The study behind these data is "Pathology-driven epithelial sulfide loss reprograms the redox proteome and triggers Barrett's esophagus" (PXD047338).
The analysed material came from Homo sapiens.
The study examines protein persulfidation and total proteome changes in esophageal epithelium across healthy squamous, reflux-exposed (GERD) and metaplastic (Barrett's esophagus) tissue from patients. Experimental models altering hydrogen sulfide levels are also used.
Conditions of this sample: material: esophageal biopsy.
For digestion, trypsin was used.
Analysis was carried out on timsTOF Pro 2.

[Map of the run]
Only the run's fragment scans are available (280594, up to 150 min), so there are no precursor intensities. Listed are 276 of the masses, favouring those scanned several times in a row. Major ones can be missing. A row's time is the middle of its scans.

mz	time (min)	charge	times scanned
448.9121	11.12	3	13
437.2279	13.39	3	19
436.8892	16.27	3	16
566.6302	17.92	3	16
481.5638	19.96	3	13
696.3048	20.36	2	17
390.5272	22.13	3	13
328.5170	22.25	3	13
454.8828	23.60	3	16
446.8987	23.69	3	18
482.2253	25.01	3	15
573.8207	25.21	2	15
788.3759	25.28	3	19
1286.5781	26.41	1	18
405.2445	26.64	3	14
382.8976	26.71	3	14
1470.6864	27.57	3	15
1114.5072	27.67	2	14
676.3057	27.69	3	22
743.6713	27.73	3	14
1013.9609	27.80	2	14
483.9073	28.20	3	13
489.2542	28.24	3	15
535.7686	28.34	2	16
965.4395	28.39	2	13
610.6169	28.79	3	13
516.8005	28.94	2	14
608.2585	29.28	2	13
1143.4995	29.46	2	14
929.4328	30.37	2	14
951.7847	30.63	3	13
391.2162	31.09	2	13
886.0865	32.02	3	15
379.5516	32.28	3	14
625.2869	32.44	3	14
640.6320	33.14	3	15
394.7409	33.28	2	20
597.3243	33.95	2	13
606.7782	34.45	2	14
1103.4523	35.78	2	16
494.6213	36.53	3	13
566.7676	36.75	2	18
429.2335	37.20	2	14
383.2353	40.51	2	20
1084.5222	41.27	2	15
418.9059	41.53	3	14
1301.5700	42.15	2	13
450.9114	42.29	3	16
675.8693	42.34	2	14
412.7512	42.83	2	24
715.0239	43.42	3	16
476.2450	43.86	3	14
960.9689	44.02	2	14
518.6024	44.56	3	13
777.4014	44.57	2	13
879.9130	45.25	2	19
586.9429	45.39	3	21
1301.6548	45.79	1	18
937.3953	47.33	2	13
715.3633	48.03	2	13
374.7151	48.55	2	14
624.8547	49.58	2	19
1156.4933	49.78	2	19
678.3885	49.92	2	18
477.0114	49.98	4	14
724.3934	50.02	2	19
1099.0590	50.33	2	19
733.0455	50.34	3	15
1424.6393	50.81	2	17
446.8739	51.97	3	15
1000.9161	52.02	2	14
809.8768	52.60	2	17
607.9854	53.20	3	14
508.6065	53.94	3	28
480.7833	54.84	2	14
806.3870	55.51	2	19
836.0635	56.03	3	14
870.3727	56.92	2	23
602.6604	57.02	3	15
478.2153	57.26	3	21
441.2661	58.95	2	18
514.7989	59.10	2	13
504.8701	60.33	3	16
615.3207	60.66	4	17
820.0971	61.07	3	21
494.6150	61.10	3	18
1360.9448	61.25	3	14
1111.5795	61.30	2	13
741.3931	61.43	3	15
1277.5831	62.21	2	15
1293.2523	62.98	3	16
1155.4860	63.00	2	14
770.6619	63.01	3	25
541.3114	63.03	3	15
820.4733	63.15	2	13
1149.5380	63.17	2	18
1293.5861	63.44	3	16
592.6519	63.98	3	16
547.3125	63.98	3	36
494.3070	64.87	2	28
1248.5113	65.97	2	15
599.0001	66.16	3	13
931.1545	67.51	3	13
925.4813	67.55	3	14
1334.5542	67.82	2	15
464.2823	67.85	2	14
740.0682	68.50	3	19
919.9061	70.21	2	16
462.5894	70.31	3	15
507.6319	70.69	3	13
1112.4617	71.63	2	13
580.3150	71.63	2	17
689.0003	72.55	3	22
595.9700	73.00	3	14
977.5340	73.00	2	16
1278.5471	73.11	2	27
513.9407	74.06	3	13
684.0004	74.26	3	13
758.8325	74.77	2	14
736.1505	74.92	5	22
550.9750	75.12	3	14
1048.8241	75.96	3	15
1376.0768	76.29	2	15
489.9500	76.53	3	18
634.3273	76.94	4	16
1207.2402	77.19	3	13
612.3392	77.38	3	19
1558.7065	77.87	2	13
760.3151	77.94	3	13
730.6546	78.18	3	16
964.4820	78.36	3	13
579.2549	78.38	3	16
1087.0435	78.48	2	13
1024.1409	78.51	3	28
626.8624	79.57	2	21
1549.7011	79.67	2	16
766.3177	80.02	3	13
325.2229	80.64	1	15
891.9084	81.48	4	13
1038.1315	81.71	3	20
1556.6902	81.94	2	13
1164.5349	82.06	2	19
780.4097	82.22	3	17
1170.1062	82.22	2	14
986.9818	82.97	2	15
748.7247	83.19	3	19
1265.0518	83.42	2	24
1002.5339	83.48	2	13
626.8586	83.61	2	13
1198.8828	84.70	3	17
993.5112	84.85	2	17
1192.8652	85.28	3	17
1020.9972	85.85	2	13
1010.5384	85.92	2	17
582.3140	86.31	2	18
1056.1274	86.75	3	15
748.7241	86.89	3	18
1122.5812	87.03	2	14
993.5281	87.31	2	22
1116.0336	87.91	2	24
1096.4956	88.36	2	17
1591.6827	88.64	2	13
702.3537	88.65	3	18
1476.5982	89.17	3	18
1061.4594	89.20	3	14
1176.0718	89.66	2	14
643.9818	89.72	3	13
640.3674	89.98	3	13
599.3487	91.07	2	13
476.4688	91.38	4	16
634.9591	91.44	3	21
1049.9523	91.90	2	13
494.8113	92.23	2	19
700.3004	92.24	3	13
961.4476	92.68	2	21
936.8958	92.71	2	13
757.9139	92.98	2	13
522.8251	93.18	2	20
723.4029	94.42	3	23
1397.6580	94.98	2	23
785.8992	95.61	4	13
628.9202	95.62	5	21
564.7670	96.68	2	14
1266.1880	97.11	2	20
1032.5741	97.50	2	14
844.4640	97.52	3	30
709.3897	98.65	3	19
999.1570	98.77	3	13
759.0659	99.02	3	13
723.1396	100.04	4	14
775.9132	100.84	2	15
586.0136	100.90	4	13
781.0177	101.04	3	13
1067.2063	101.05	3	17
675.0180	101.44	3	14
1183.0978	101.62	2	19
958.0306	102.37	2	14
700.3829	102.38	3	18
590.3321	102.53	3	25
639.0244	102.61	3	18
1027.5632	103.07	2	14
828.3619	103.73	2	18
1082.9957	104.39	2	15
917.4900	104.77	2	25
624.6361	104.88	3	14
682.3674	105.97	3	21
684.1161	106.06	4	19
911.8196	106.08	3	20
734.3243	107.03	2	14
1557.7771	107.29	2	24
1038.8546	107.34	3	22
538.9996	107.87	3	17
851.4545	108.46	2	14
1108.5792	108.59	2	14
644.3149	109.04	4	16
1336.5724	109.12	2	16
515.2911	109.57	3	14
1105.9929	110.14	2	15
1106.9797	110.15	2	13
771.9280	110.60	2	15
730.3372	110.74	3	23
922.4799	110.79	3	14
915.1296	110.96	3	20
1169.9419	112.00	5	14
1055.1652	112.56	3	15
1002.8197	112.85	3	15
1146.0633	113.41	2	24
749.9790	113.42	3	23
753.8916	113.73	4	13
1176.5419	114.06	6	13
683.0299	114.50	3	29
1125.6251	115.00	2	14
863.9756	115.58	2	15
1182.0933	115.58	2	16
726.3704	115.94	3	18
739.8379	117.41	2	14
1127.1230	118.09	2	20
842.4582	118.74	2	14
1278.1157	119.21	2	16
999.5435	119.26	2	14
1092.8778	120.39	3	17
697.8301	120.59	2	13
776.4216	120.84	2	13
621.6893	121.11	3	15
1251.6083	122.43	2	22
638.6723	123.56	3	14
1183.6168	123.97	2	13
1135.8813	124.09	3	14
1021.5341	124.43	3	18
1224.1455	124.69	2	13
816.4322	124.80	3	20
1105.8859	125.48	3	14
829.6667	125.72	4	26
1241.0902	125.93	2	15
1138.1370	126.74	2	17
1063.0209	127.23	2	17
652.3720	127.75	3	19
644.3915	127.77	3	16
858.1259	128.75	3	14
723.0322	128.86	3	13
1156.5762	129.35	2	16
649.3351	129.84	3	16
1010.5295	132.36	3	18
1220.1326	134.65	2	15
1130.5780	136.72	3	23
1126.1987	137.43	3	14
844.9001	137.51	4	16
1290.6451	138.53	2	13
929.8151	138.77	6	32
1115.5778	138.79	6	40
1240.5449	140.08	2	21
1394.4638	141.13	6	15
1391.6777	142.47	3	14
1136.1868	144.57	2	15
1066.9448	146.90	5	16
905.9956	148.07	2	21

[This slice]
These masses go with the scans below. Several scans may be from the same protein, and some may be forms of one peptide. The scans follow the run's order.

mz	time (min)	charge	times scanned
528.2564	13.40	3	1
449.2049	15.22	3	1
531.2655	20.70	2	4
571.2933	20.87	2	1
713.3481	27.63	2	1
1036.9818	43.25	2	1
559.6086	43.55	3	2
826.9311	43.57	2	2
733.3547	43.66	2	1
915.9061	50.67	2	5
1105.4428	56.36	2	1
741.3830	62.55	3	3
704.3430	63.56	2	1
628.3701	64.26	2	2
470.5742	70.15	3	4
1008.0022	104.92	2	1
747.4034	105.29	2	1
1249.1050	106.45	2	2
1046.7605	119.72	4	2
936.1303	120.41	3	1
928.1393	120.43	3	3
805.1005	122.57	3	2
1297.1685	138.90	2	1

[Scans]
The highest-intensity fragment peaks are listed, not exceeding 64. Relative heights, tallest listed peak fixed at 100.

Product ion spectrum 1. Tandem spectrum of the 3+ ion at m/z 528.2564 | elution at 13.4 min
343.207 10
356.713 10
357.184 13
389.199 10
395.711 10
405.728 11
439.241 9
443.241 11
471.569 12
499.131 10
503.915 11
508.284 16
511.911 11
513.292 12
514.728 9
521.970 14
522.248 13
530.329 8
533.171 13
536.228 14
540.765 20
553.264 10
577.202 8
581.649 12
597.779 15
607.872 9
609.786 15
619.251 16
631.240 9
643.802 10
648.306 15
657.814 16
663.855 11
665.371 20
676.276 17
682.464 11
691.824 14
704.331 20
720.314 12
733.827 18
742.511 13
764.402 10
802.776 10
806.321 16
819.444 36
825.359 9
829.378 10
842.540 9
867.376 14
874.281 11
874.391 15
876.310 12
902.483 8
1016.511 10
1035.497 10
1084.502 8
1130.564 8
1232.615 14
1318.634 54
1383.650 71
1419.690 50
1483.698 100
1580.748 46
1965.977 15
Marked peaks:
- 343.207: y3+ +APR
- 819.444: y7+
- 540.765: y9++ +NM[Oxidation]
- 597.779: y10++ +N
- 648.306: y11++ +T
- 691.824: y12++ +S
- 1483.698: y13+ +T
- 389.199: b4+
- 902.483: y8-CH4SO+
- 1130.564: y10-CH4SO+
- 1318.634: y12-CH4SO+
- 1419.690: y13-CH4SO+
- 733.827: y13-NH3++
- 522.248: p-H2O+++
Rank 1: VTSTNNM[Oxidation]AYNKAPR
How sure: confident
From: PDZ and LIM domain protein 5 (PDLIM5, Q96HC4)

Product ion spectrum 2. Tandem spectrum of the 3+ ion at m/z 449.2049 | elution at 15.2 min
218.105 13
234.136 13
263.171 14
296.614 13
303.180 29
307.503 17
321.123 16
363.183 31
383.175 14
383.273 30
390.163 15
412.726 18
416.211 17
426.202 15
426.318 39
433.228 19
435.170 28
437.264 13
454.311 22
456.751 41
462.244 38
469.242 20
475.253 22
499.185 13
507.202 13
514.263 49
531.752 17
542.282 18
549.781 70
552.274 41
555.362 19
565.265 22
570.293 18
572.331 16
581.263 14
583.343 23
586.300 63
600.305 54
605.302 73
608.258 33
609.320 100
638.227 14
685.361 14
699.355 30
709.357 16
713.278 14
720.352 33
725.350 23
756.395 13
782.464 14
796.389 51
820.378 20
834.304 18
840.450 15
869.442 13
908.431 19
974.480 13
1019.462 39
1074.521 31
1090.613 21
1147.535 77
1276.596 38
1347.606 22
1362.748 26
Marked peaks:
- 363.183: y3+ +ESK
- 609.320: y5+ +FV
- 608.258: b5+
- 720.352: y6-H2O+
Rank 1: M[Oxidation]KM[Oxidation]GQEFVESK
How sure: likely
From: Actin-binding protein WASF2 (WASF2, Q9Y6W5), if the peptide is right

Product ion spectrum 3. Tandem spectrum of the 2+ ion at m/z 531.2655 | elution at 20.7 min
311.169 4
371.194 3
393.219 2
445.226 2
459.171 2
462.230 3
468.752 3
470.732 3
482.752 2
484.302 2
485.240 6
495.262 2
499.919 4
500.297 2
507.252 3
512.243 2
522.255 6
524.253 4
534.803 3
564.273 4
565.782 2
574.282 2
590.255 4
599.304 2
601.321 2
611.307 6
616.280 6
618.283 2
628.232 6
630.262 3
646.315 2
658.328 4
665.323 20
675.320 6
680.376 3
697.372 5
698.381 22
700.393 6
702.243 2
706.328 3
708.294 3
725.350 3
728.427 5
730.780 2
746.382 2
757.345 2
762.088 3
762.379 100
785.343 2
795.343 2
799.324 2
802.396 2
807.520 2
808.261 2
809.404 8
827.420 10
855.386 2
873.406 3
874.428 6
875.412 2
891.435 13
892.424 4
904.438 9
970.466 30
Marked peaks:
- 393.219: y3+ +M[Oxidation]VK
- 507.252: y4+ +N
- 564.273: y5+ +G
- 665.323: y6+ +T
- 762.379: y7+ +P
- 891.435: y8+ +E
- 698.381: y7-CH4SO+
- 827.420: y8-CH4SO+
- 873.406: y8-H2O+
- 799.324: b8-NH3+
- 522.255: p-H2O++
Rank 1: GIEPTGNM[Oxidation]VK
How sure: confident
From: Filamin-A (FLNA, P21333) (or a close relative)

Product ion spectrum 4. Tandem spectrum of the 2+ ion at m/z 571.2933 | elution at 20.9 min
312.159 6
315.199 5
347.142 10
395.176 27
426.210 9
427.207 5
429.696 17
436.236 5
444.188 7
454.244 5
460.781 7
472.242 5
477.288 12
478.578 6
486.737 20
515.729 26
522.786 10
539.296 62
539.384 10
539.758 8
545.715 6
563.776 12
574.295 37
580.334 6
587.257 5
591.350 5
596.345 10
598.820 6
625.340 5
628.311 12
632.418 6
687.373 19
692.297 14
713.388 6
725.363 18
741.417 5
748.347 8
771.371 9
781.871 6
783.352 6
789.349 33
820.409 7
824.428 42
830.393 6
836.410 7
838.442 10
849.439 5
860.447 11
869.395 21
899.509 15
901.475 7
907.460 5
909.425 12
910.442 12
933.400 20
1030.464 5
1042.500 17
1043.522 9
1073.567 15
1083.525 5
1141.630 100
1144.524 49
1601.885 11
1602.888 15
Marked peaks:
- 574.295: y5+
- 687.373: y6+ +I
- 824.428: y7+ +H
- 1042.500: y9+ +AM[Oxidation]
- 910.442: b8+
- 444.188: y4-NH3+
Rank 1: VAM[Oxidation]HILNN[Deamidated]GR
How sure: likely
Runners-up: VAM[Oxidation]HILN[Deamidated]NGR [unlikely]
The doubt is over which residue is modified.
From: Very long-chain specific acyl-CoA dehydrogenase, mitochondrial (ACADVL, P49748), if the peptide is right

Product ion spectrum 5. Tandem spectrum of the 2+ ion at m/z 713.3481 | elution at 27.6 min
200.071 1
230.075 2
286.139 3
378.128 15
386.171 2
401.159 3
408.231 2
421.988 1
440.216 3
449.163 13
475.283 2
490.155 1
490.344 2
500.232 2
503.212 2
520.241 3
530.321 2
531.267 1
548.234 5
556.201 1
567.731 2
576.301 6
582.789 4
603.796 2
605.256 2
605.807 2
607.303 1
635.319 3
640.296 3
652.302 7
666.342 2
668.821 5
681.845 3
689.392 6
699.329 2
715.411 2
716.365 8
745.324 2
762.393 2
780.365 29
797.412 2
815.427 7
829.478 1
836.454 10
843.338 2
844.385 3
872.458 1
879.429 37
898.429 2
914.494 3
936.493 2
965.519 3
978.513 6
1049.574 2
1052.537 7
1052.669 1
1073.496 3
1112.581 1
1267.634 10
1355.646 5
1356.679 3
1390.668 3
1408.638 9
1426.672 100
Marked peaks:
- 576.301: y5+
- 689.392: y6+ +I
- 836.454: y7+ +F
- 965.519: y8+ +E
- 1052.537: y9+ +S
- 605.807: y11++ +GT
- 1267.634: y12+ +G
- 668.821: y13-H2O++
Rank 1: ASGGTSEFITGKDR
How sure: probable
From: von Willebrand factor A domain-containing protein 5A (VWA5A, O00534)

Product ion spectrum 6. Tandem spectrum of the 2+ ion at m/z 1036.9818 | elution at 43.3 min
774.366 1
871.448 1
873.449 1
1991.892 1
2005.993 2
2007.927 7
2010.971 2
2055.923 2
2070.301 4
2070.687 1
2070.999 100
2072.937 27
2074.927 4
Marked peaks:
- 2072.937: p+
Rank 1: M[Oxidation]QEVVANLQYDDGSGM[Oxidation]KR
How sure: possible
From: DNA damage-binding protein 1 (DDB1, Q16531), if the peptide is right

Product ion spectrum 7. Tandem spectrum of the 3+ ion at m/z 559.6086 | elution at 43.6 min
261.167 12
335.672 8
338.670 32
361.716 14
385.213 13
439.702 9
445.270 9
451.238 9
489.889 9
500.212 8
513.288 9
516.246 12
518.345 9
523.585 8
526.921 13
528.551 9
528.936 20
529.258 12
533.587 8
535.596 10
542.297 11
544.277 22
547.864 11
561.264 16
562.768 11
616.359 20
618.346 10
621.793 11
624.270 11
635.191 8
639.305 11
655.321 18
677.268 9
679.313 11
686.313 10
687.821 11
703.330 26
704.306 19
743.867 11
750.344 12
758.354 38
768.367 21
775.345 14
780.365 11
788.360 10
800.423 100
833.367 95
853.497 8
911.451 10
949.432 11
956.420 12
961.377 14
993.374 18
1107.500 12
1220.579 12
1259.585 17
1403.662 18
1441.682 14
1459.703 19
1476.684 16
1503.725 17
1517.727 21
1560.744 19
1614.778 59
Marked peaks:
- 445.270: y4+
- 800.423: y8+
- 1220.579: y12+
- 639.305: y13++ +G
- 703.330: y14++ +Q
- 1476.684: y15+ +A
- 542.297: y5-NH3+
- 1259.585: y13-H2O+
- 1560.744: y16-NH3+
- 780.365: y16-H2O++
- 956.420: b10-H2O+
Rank 1: VTAQGPGLEPSGNIANK, carrying an aluminium ion in place of three protons (+23.958 Da) at an undetermined site
How sure: possible
From: Filamin-A (FLNA, P21333), if the peptide is right

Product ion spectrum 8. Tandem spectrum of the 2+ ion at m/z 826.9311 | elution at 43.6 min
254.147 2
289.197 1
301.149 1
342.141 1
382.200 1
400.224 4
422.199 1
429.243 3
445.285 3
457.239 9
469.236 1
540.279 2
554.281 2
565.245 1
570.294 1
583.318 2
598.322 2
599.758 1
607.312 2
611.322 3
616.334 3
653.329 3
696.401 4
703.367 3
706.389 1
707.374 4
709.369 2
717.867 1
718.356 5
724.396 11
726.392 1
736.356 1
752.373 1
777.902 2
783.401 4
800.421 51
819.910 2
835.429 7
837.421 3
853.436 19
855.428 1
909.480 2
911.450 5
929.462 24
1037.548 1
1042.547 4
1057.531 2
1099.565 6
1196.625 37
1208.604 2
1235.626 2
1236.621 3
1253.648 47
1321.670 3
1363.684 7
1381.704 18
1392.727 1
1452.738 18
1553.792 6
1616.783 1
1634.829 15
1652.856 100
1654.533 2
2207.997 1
Marked peaks:
- 445.285: y4+
- 616.334: y6+ +GN
- 703.367: y7+ +S
- 800.421: y8+ +P
- 929.462: y9+ +E
- 1042.547: y10+ +L
- 1099.565: y11+ +G
- 1196.625: y12+ +P
- 1253.648: y13+ +G
- 1381.704: y14+ +Q
- 1452.738: y15+ +A
- 1553.792: y16+ +T
- 400.224: b4+
- 457.239: b5+ +G
- 611.322: b7+ +PG
- 724.396: b8+ +L
- 853.436: b9+ +E
- 1208.604: b13+
- 1321.670: b14+ +I
- 1392.727: b15+ +A
- 783.401: y8-NH3+
- 911.450: y9-H2O+
- 1235.626: y13-H2O+
- 1236.621: y13-NH3+
- 1363.684: y14-H2O+
- 717.867: y15-H2O++
- 718.356: y15-NH3++
- 254.147: b3-H2O+
- 706.389: b8-H2O+
- 707.374: b8-NH3+
- 835.429: b9-H2O+
- 429.243: a5+
- 583.318: a7+
- 696.401: a8+
- 1652.856: p+
- 301.149: TAQ internal
- 469.236: PSGNI internal
- 540.279: PSGNIA internal
Rank 1: VTAQGPGLEPSGNIANK
How sure: confident
From: Filamin-A (FLNA, P21333)

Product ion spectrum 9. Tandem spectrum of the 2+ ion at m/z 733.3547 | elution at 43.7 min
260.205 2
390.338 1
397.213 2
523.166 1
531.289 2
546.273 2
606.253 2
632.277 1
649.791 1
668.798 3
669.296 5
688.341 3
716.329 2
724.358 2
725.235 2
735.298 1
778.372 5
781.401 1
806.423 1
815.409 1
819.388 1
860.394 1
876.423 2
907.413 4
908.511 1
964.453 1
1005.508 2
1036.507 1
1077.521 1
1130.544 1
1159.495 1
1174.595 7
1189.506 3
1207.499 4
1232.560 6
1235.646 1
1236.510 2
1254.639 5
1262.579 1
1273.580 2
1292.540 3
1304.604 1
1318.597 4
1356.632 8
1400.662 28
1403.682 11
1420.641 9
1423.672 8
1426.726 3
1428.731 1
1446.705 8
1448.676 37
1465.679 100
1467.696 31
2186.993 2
Marked peaks: -
Rank 1: unassigned

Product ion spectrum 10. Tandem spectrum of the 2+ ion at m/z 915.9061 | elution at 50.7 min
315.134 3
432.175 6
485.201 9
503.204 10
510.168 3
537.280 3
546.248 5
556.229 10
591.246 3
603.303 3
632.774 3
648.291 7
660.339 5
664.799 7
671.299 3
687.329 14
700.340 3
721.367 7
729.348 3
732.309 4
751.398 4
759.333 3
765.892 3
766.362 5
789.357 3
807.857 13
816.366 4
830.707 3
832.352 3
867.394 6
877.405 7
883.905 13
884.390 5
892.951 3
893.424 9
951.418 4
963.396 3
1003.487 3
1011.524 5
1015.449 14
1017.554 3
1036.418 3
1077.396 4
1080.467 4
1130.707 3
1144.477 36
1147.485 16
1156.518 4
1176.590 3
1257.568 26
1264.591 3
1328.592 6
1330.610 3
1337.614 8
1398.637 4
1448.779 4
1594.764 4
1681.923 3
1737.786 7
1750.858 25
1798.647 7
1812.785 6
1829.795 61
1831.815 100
Marked peaks:
- 721.367: y6+
- 884.390: y7+ +M[Dioxidation]
- 1015.449: y8+ +M
- 1144.477: y9+ +E
- 1257.568: y10+ +L
- 1328.592: y11+ +A
- 664.799: y11++
- 807.857: y15++
- 432.175: b5+
- 503.204: b6+ +A
- 687.329: b8+ +AL
- 816.366: b9+ +E
- 1264.591: y11-CH4SO+
- 485.201: b6-H2O+
- 556.229: b7-H2O+
- 883.905: p-CH4SO++
- 510.168: MM[Dioxidation]SQ internal
Rank 1: DTSGAAALEMM[Dioxidation]SQAM[Oxidation]IR
How sure: probable
From: RNA polymerase II-associated factor 1 homolog (PAF1, Q8N7H5)

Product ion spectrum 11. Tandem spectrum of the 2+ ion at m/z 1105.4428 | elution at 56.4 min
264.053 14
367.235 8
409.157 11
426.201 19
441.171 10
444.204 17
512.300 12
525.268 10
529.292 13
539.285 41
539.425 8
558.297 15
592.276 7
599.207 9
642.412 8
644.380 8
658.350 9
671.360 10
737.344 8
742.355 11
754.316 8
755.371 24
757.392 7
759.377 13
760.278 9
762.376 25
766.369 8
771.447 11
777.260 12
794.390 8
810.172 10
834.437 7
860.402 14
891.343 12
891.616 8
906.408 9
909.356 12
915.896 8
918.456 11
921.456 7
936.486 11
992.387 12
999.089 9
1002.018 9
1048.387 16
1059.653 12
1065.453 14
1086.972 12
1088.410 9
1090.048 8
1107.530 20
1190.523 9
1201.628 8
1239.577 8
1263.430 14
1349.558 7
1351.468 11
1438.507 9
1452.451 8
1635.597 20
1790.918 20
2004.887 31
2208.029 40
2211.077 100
Marked peaks:
- 777.260: y8+
- 1263.430: y12+
- 444.204: b4+
- 759.377: b6+ +LW[Oxidation]
- 860.402: b7+ +T
- 1190.523: b10+ +SDQ
- 1635.597: y15-H2O+
- 426.201: b4-H2O+
- 539.285: b5-H2O+
Rank 1: DNLTLW[Oxidation]TSDQQDDDGGEGNN
How sure: possible
From: 14-3-3 protein gamma (YWHAG, P61981), if the peptide is right

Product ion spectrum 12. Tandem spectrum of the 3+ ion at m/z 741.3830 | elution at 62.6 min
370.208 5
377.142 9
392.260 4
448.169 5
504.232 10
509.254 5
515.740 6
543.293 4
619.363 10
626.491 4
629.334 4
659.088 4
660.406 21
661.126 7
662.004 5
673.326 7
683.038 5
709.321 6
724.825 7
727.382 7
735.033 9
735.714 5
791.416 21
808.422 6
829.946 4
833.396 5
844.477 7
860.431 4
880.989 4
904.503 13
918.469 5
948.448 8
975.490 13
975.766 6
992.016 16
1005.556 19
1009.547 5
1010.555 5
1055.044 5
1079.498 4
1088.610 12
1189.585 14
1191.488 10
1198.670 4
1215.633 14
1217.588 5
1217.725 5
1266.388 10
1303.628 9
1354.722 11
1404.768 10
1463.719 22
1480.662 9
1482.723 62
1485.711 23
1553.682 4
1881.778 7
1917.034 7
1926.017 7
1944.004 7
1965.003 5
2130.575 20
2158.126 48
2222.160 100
Marked peaks:
- 791.416: y8+
- 904.503: y9+ +I
- 1005.556: y10+ +T
- 1055.044: y20++
- 860.431: b8+
- 504.232: b9++ +M[Oxidation]
- 1217.588: b11+ +PL
- 1198.670: y12-NH3+
- 1944.004: b18-H2O+
- 735.714: p-NH3+++
Rank 1: LQGGKDFNM[Oxidation]PLTISSLKDGGK
How sure: probable
From: PDZ and LIM domain protein 5 (PDLIM5, Q96HC4)

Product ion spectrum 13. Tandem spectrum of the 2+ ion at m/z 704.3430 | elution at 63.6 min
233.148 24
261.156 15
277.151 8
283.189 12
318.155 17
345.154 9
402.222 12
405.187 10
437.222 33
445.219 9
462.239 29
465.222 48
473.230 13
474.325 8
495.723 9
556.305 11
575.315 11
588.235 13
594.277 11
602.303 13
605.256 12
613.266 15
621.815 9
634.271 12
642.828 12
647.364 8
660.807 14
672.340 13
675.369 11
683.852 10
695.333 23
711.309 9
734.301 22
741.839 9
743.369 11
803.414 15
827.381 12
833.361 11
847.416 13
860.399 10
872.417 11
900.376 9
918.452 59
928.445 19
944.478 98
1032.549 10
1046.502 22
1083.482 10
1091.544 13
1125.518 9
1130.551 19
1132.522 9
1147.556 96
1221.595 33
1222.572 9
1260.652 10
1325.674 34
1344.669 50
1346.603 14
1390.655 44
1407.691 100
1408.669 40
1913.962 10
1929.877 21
Marked peaks:
- 462.239: y3+ +WEK
- 575.315: y4+ +L
- 803.414: y6+ +EV
- 402.222: y6++
- 918.452: y7+ +D
- 1046.502: y8+ +Q
- 1147.556: y9+ +T
- 1260.652: y10+ +L
- 605.256: b5+
- 734.301: b6+ +E
- 833.361: b7+ +V
- 1132.522: b9+ +LW
- 1130.551: y9-NH3+
- 621.815: y10-H2O++
- 588.235: b5-NH3+
- 928.445: b8-H2O+
- 672.340: p-CH4SO++
- 695.333: p-H2O++
Rank 1: M[Oxidation]LTQDEVLWEK
How sure: confident
From: Major vault protein (MVP, Q14764)

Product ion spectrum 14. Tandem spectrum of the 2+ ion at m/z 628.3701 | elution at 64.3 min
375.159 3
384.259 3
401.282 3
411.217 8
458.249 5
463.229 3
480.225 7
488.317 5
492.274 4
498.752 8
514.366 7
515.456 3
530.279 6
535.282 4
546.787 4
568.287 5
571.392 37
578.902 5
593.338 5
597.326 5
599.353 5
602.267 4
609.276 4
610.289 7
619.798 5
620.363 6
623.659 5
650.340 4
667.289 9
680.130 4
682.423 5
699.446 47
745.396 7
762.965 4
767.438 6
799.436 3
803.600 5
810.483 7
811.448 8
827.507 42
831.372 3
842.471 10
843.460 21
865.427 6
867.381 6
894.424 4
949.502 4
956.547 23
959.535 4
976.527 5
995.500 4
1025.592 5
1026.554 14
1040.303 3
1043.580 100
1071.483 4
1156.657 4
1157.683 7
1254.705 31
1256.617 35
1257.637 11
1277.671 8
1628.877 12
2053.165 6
Marked peaks:
- 401.282: y3+ +LLR
- 514.366: y4+ +L
- 571.392: y5+ +G
- 699.446: y6+ +Q
- 827.507: y7+ +Q
- 956.547: y8+ +E
- 1043.580: y9+ +S
- 1156.657: y10+ +L
- 384.259: y3-NH3+
- 682.423: y6-NH3+
- 810.483: y7-NH3+
- 1026.554: y9-NH3+
- 411.217: b4-H2O+
Rank 1: VLSEQQGLLLR
How sure: confident
From: Major vault protein (MVP, Q14764)

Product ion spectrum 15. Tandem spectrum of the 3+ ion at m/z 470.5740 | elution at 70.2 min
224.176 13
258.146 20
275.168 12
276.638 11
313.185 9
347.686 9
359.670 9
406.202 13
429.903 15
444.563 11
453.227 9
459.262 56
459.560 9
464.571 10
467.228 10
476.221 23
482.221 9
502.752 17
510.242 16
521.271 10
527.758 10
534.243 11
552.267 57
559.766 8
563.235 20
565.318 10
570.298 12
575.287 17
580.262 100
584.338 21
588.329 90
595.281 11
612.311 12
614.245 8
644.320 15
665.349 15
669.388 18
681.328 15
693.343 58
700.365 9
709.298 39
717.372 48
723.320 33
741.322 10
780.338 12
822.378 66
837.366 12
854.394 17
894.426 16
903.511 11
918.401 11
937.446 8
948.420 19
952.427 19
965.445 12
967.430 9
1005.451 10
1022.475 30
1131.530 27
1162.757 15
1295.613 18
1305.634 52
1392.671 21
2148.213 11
Marked peaks: -
Rank 1: not identified

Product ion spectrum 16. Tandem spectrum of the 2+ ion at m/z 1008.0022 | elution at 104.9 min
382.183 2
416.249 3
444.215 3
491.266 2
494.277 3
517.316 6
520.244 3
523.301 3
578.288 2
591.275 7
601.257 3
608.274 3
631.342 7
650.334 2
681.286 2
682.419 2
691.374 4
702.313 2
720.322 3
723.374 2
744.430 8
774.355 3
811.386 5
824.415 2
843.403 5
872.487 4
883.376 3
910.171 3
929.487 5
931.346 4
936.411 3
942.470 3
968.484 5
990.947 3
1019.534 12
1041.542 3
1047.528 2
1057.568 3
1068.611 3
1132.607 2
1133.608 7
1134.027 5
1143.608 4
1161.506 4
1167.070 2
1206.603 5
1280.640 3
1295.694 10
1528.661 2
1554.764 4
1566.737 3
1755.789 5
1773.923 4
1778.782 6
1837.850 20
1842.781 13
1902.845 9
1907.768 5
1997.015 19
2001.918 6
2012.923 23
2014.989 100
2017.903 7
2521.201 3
Marked peaks:
- 517.316: y5+
- 631.342: y6+ +N
- 744.430: y7+ +L
- 872.487: y8+ +Q
- 1019.534: y9+ +M[Oxidation]
- 1132.607: y10+ +L
- 1295.694: y11+ +Y
- 843.403: y14++ +NFE
- 444.215: b4+
- 591.275: b5+ +F
- 720.322: b6+ +E
- 883.376: b7+ +Y
- 1068.611: y10-CH4SO+
- 1554.764: y13-NH3+
- 702.313: b6-H2O+
- 2014.989: p+
Rank 1: EISNFEYLM[Oxidation]QLNTIAGR
How sure: confident
From: Neurobeachin-like protein 2 (NBEAL2, Q6ZNJ1)

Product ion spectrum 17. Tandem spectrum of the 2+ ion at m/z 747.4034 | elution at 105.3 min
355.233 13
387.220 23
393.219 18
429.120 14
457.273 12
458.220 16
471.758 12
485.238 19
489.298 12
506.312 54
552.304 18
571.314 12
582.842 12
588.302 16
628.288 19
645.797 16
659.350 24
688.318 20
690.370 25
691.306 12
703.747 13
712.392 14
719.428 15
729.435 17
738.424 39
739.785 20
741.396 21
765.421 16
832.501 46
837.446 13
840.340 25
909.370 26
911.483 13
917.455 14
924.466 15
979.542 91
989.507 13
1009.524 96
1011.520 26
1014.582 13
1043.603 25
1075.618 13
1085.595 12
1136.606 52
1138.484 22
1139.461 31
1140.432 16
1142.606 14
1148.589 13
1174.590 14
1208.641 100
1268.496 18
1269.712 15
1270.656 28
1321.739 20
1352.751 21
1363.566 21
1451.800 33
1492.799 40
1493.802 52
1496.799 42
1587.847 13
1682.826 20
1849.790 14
Marked peaks:
- 393.219: y3+ +FAR
- 506.312: y4+ +I
- 719.428: y6+ +NV
- 832.501: y7+ +L
- 979.542: y8+ +M[Oxidation]
- 1208.641: y10+ +TQ
- 1321.739: y11+ +L
- 387.220: b4+
- 1043.603: y9-CH4SO+
Rank 1: ATLTQM[Oxidation]LNVIFAR
How sure: confident
From: Brefeldin A-inhibited guanine nucleotide-exchange protein 1 (ARFGEF1, Q9Y6D6)

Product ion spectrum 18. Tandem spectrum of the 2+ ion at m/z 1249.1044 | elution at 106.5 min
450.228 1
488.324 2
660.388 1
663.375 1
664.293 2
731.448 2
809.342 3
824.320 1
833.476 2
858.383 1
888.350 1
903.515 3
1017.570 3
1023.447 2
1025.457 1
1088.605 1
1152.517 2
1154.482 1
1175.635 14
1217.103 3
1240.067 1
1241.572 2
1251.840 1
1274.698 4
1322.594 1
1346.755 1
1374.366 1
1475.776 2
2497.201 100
Marked peaks:
- 488.324: y4+
- 731.448: y7+ +AAT
- 903.515: y9+ +AT
- 1017.570: y10+ +N
- 1088.605: y11+ +A
- 1175.635: y12+ +S
- 1274.698: y13+ +V
- 809.342: b7+
- 1023.447: b9+ +DV
- 1322.594: b12+ +EAV
Rank 1: GM[Oxidation]FLSQEDVEAVSANATAATTVLR
How sure: probable
From: REST corepressor 1 (RCOR1, Q9UKL0)

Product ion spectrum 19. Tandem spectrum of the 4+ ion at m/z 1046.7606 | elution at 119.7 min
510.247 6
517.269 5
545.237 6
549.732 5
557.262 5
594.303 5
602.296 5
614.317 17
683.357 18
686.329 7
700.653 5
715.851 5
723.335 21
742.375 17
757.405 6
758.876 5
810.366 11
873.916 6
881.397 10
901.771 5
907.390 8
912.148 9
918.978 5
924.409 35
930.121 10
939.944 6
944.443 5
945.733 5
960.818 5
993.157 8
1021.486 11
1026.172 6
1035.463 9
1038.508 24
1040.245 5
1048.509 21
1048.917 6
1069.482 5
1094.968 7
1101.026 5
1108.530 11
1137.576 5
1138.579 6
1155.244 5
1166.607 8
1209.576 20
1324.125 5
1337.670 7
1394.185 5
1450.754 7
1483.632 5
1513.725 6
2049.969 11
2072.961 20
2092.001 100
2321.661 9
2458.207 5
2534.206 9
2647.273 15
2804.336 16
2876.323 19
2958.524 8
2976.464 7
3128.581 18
Marked peaks:
- 594.303: y5+
- 723.335: y6+ +E
- 810.366: y7+ +S
- 924.409: y8+ +N
- 1108.530: y10+ +AL
- 1209.576: y11+ +T
- 2534.206: b23+
- 2647.273: b24+ +L
- 1324.125: b24++
- 1026.172: b29+++
- 907.390: y8-NH3+
- 510.247: y9-H2O++
- 2092.001: y20-H2O+
- 1394.185: b26-H2O++
Rank 1: AALPSHVVTM[Oxidation]LDNFPTNLHPM[Oxidation]SQLSAAVTALNSESNFAR
How sure: probable
From: Citrate synthase, mitochondrial (CS, O75390)

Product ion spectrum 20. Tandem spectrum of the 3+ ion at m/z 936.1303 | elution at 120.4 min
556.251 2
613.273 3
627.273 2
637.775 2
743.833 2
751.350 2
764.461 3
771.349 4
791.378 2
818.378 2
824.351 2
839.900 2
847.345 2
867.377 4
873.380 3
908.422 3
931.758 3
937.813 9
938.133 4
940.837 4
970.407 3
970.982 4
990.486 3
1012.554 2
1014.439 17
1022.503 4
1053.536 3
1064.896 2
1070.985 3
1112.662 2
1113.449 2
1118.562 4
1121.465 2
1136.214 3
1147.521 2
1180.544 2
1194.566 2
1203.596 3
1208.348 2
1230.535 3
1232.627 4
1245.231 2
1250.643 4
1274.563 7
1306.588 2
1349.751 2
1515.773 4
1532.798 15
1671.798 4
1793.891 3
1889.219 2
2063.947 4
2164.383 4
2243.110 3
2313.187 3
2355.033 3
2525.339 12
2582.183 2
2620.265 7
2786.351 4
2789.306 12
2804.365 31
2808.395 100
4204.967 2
Marked peaks:
- 1022.503: y8+
- 1532.798: y13+
- 867.377: b8+
- 1014.439: b9+ +F
- 1274.563: b11+ +PY
- 1118.562: y9-H2O+
- 1232.627: y10-NH3+
- 1515.773: y13-NH3+
Rank 1: GQLTTDQVFPYPSVLNEEQTQFLK with an aluminium ion in place of three protons (+23.958 Da); the site is not settled
How sure: possible
From: Very long-chain specific acyl-CoA dehydrogenase, mitochondrial (ACADVL, P49748), if the peptide is right

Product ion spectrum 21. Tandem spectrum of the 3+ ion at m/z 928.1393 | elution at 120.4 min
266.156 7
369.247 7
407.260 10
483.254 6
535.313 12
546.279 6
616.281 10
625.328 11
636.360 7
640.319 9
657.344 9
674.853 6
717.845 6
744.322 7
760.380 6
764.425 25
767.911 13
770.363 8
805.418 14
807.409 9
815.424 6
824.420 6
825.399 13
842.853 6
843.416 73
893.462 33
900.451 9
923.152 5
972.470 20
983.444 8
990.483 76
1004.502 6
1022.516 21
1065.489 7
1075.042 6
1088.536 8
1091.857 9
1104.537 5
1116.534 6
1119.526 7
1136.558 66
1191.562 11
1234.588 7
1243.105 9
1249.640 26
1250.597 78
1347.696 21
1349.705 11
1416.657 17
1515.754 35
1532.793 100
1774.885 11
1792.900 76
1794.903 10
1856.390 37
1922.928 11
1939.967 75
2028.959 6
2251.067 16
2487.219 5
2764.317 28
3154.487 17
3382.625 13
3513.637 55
Marked peaks:
- 407.260: y3+ +FLK
- 535.313: y4+ +Q
- 636.360: y5+ +T
- 764.425: y6+ +Q
- 893.462: y7+ +E
- 1022.516: y8+ +E
- 1136.558: y9+ +N
- 1249.640: y10+ +L
- 625.328: y10++
- 674.853: y11++ +V
- 1532.793: y13+ +PS
- 1792.900: y15+ +PY
- 1939.967: y16+ +F
- 616.281: b6+
- 843.416: b8+ +QV
- 990.483: b9+ +F
- 1250.597: b11+ +PY
- 1004.502: y8-H2O+
- 1119.526: y9-NH3+
- 1774.885: y15-H2O+
- 1922.928: y16-NH3+
- 1075.042: y18-H2O++
- 483.254: b5-H2O+
- 825.399: b8-H2O+
- 972.470: b9-H2O+
- 1416.657: b13-H2O+
- 1515.754: b14-H2O+
- 815.424: a8+
Rank 1: GQLTTDQVFPYPSVLNEEQTQFLK
How sure: probable
From: Very long-chain specific acyl-CoA dehydrogenase, mitochondrial (ACADVL, P49748)

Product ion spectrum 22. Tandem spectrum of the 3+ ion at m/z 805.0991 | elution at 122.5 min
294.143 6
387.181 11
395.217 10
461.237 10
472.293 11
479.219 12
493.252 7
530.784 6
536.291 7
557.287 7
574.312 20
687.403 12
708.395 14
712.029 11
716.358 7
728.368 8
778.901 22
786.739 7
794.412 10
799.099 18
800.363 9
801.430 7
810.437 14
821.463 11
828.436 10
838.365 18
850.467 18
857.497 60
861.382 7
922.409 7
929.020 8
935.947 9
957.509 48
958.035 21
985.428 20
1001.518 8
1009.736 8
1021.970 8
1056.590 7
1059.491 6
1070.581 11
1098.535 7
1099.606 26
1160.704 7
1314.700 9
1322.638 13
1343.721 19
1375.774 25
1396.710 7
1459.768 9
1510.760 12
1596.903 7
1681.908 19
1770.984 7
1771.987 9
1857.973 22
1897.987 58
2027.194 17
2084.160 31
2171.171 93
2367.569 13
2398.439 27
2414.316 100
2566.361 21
Marked peaks:
- 461.237: y5+
- 574.312: y6+ +L
- 687.403: y7+ +L
- 857.497: y9+ +GL
- 1099.606: y12+ +GNA
- 1343.721: y14+ +PF
- 929.020: y19++
- 957.509: y20++ +G
- 2084.160: y22+ +GL
- 2171.171: y23+ +S
- 387.181: b4+
- 557.287: b6+ +LG
- 828.436: b9+ +SAL
- 1070.581: b11+ +KN
- 1314.700: b13+ +PF
- 778.901: b16++ +GNA
- 1681.908: y17-NH3+
- 810.437: b9-H2O+
- 799.099: p-H2O+++
Rank 1: ELSGLGSALKNPFGNAGLLLGEAGK
How sure: confident
From: Very long-chain specific acyl-CoA dehydrogenase, mitochondrial (ACADVL, P49748)

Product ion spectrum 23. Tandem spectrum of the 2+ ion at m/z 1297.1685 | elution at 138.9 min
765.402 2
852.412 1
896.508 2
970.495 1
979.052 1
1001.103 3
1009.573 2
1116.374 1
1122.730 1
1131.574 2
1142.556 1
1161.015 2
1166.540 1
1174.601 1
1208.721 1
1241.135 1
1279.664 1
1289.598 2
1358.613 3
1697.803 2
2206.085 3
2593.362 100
Marked peaks:
- 970.495: y9+
- 1142.556: y11+ +GD
- 1358.613: y13+ +TD
- 896.508: b9+
- 1009.573: b10+ +I
- 765.402: b8-H2O+
- 2593.362: p+
Rank 1: LPEGSVSLIILLTDGDPTVGETNPR
How sure: possible
From: Inter-alpha-trypsin inhibitor heavy chain H4 (ITIH4, Q14624), if the peptide is right

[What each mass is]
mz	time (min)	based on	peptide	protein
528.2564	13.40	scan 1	VTSTNNM[Oxidation]AYNKAPR	PDLIM5
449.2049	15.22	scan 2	M[Oxidation]KM[Oxidation]GQEFVESK (uncertain)	WASF2, if the peptide is right
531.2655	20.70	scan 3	GIEPTGNM[Oxidation]VK	FLNA (or a close relative)
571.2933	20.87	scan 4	VAM[Oxidation]HILNN[Deamidated]GR (uncertain)	ACADVL, if the peptide is right
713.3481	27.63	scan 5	ASGGTSEFITGKDR	VWA5A
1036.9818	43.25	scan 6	M[Oxidation]QEVVANLQYDDGSGM[Oxidation]KR (uncertain)	DDB1, if the peptide is right
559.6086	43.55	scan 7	VTAQGPGLEPSGNIANK, carrying an aluminium ion in place of three protons (+23.958 Da) at an undetermined site (only a guess)	FLNA, if the peptide is right
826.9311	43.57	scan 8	VTAQGPGLEPSGNIANK	FLNA
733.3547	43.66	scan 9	unknown	-
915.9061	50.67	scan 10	DTSGAAALEMM[Dioxidation]SQAM[Oxidation]IR	PAF1
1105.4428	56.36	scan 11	DNLTLW[Oxidation]TSDQQDDDGGEGNN (only a guess)	YWHAG, if the peptide is right
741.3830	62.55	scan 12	LQGGKDFNM[Oxidation]PLTISSLKDGGK	PDLIM5
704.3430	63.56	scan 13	M[Oxidation]LTQDEVLWEK	MVP
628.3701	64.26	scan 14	VLSEQQGLLLR	MVP
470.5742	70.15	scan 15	unknown	-
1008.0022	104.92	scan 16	EISNFEYLM[Oxidation]QLNTIAGR	NBEAL2
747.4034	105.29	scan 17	ATLTQM[Oxidation]LNVIFAR	ARFGEF1
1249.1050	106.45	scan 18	GM[Oxidation]FLSQEDVEAVSANATAATTVLR	RCOR1
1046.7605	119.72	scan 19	AALPSHVVTM[Oxidation]LDNFPTNLHPM[Oxidation]SQLSAAVTALNSESNFAR	CS
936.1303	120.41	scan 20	GQLTTDQVFPYPSVLNEEQTQFLK with an aluminium ion in place of three protons (+23.958 Da); the site is not settled (only a guess)	ACADVL, if the peptide is right
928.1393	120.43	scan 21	GQLTTDQVFPYPSVLNEEQTQFLK	ACADVL
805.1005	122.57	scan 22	ELSGLGSALKNPFGNAGLLLGEAGK	ACADVL
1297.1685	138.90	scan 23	LPEGSVSLIILLTDGDPTVGETNPR (uncertain)	ITIH4, if the peptide is right

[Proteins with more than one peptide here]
- Scans 1 and 12: 2 peptides of PDZ and LIM domain protein 5 (PDLIM5, Q96HC4). These scans cover residues 18-38 and 117-130 of its 596 residues.
- Scans 3 and 8: 2 peptides of Filamin-A (FLNA, P21333). These scans cover residues 290-299 and 384-400 of its 2647 residues. 1 of the peptides could also come from a close relative. Scan 7 may belong here too.
- Scans 13 and 14: 2 peptides of Major vault protein (MVP, Q14764). These scans cover residues 325-335 and 407-417 of its 893 residues.
- Scans 21 and 22: 2 peptides of Very long-chain specific acyl-CoA dehydrogenase, mitochondrial (ACADVL, P49748). These scans cover residues 80-103 and 483-507 of its 655 residues. Scans 4 and 20 may belong here too.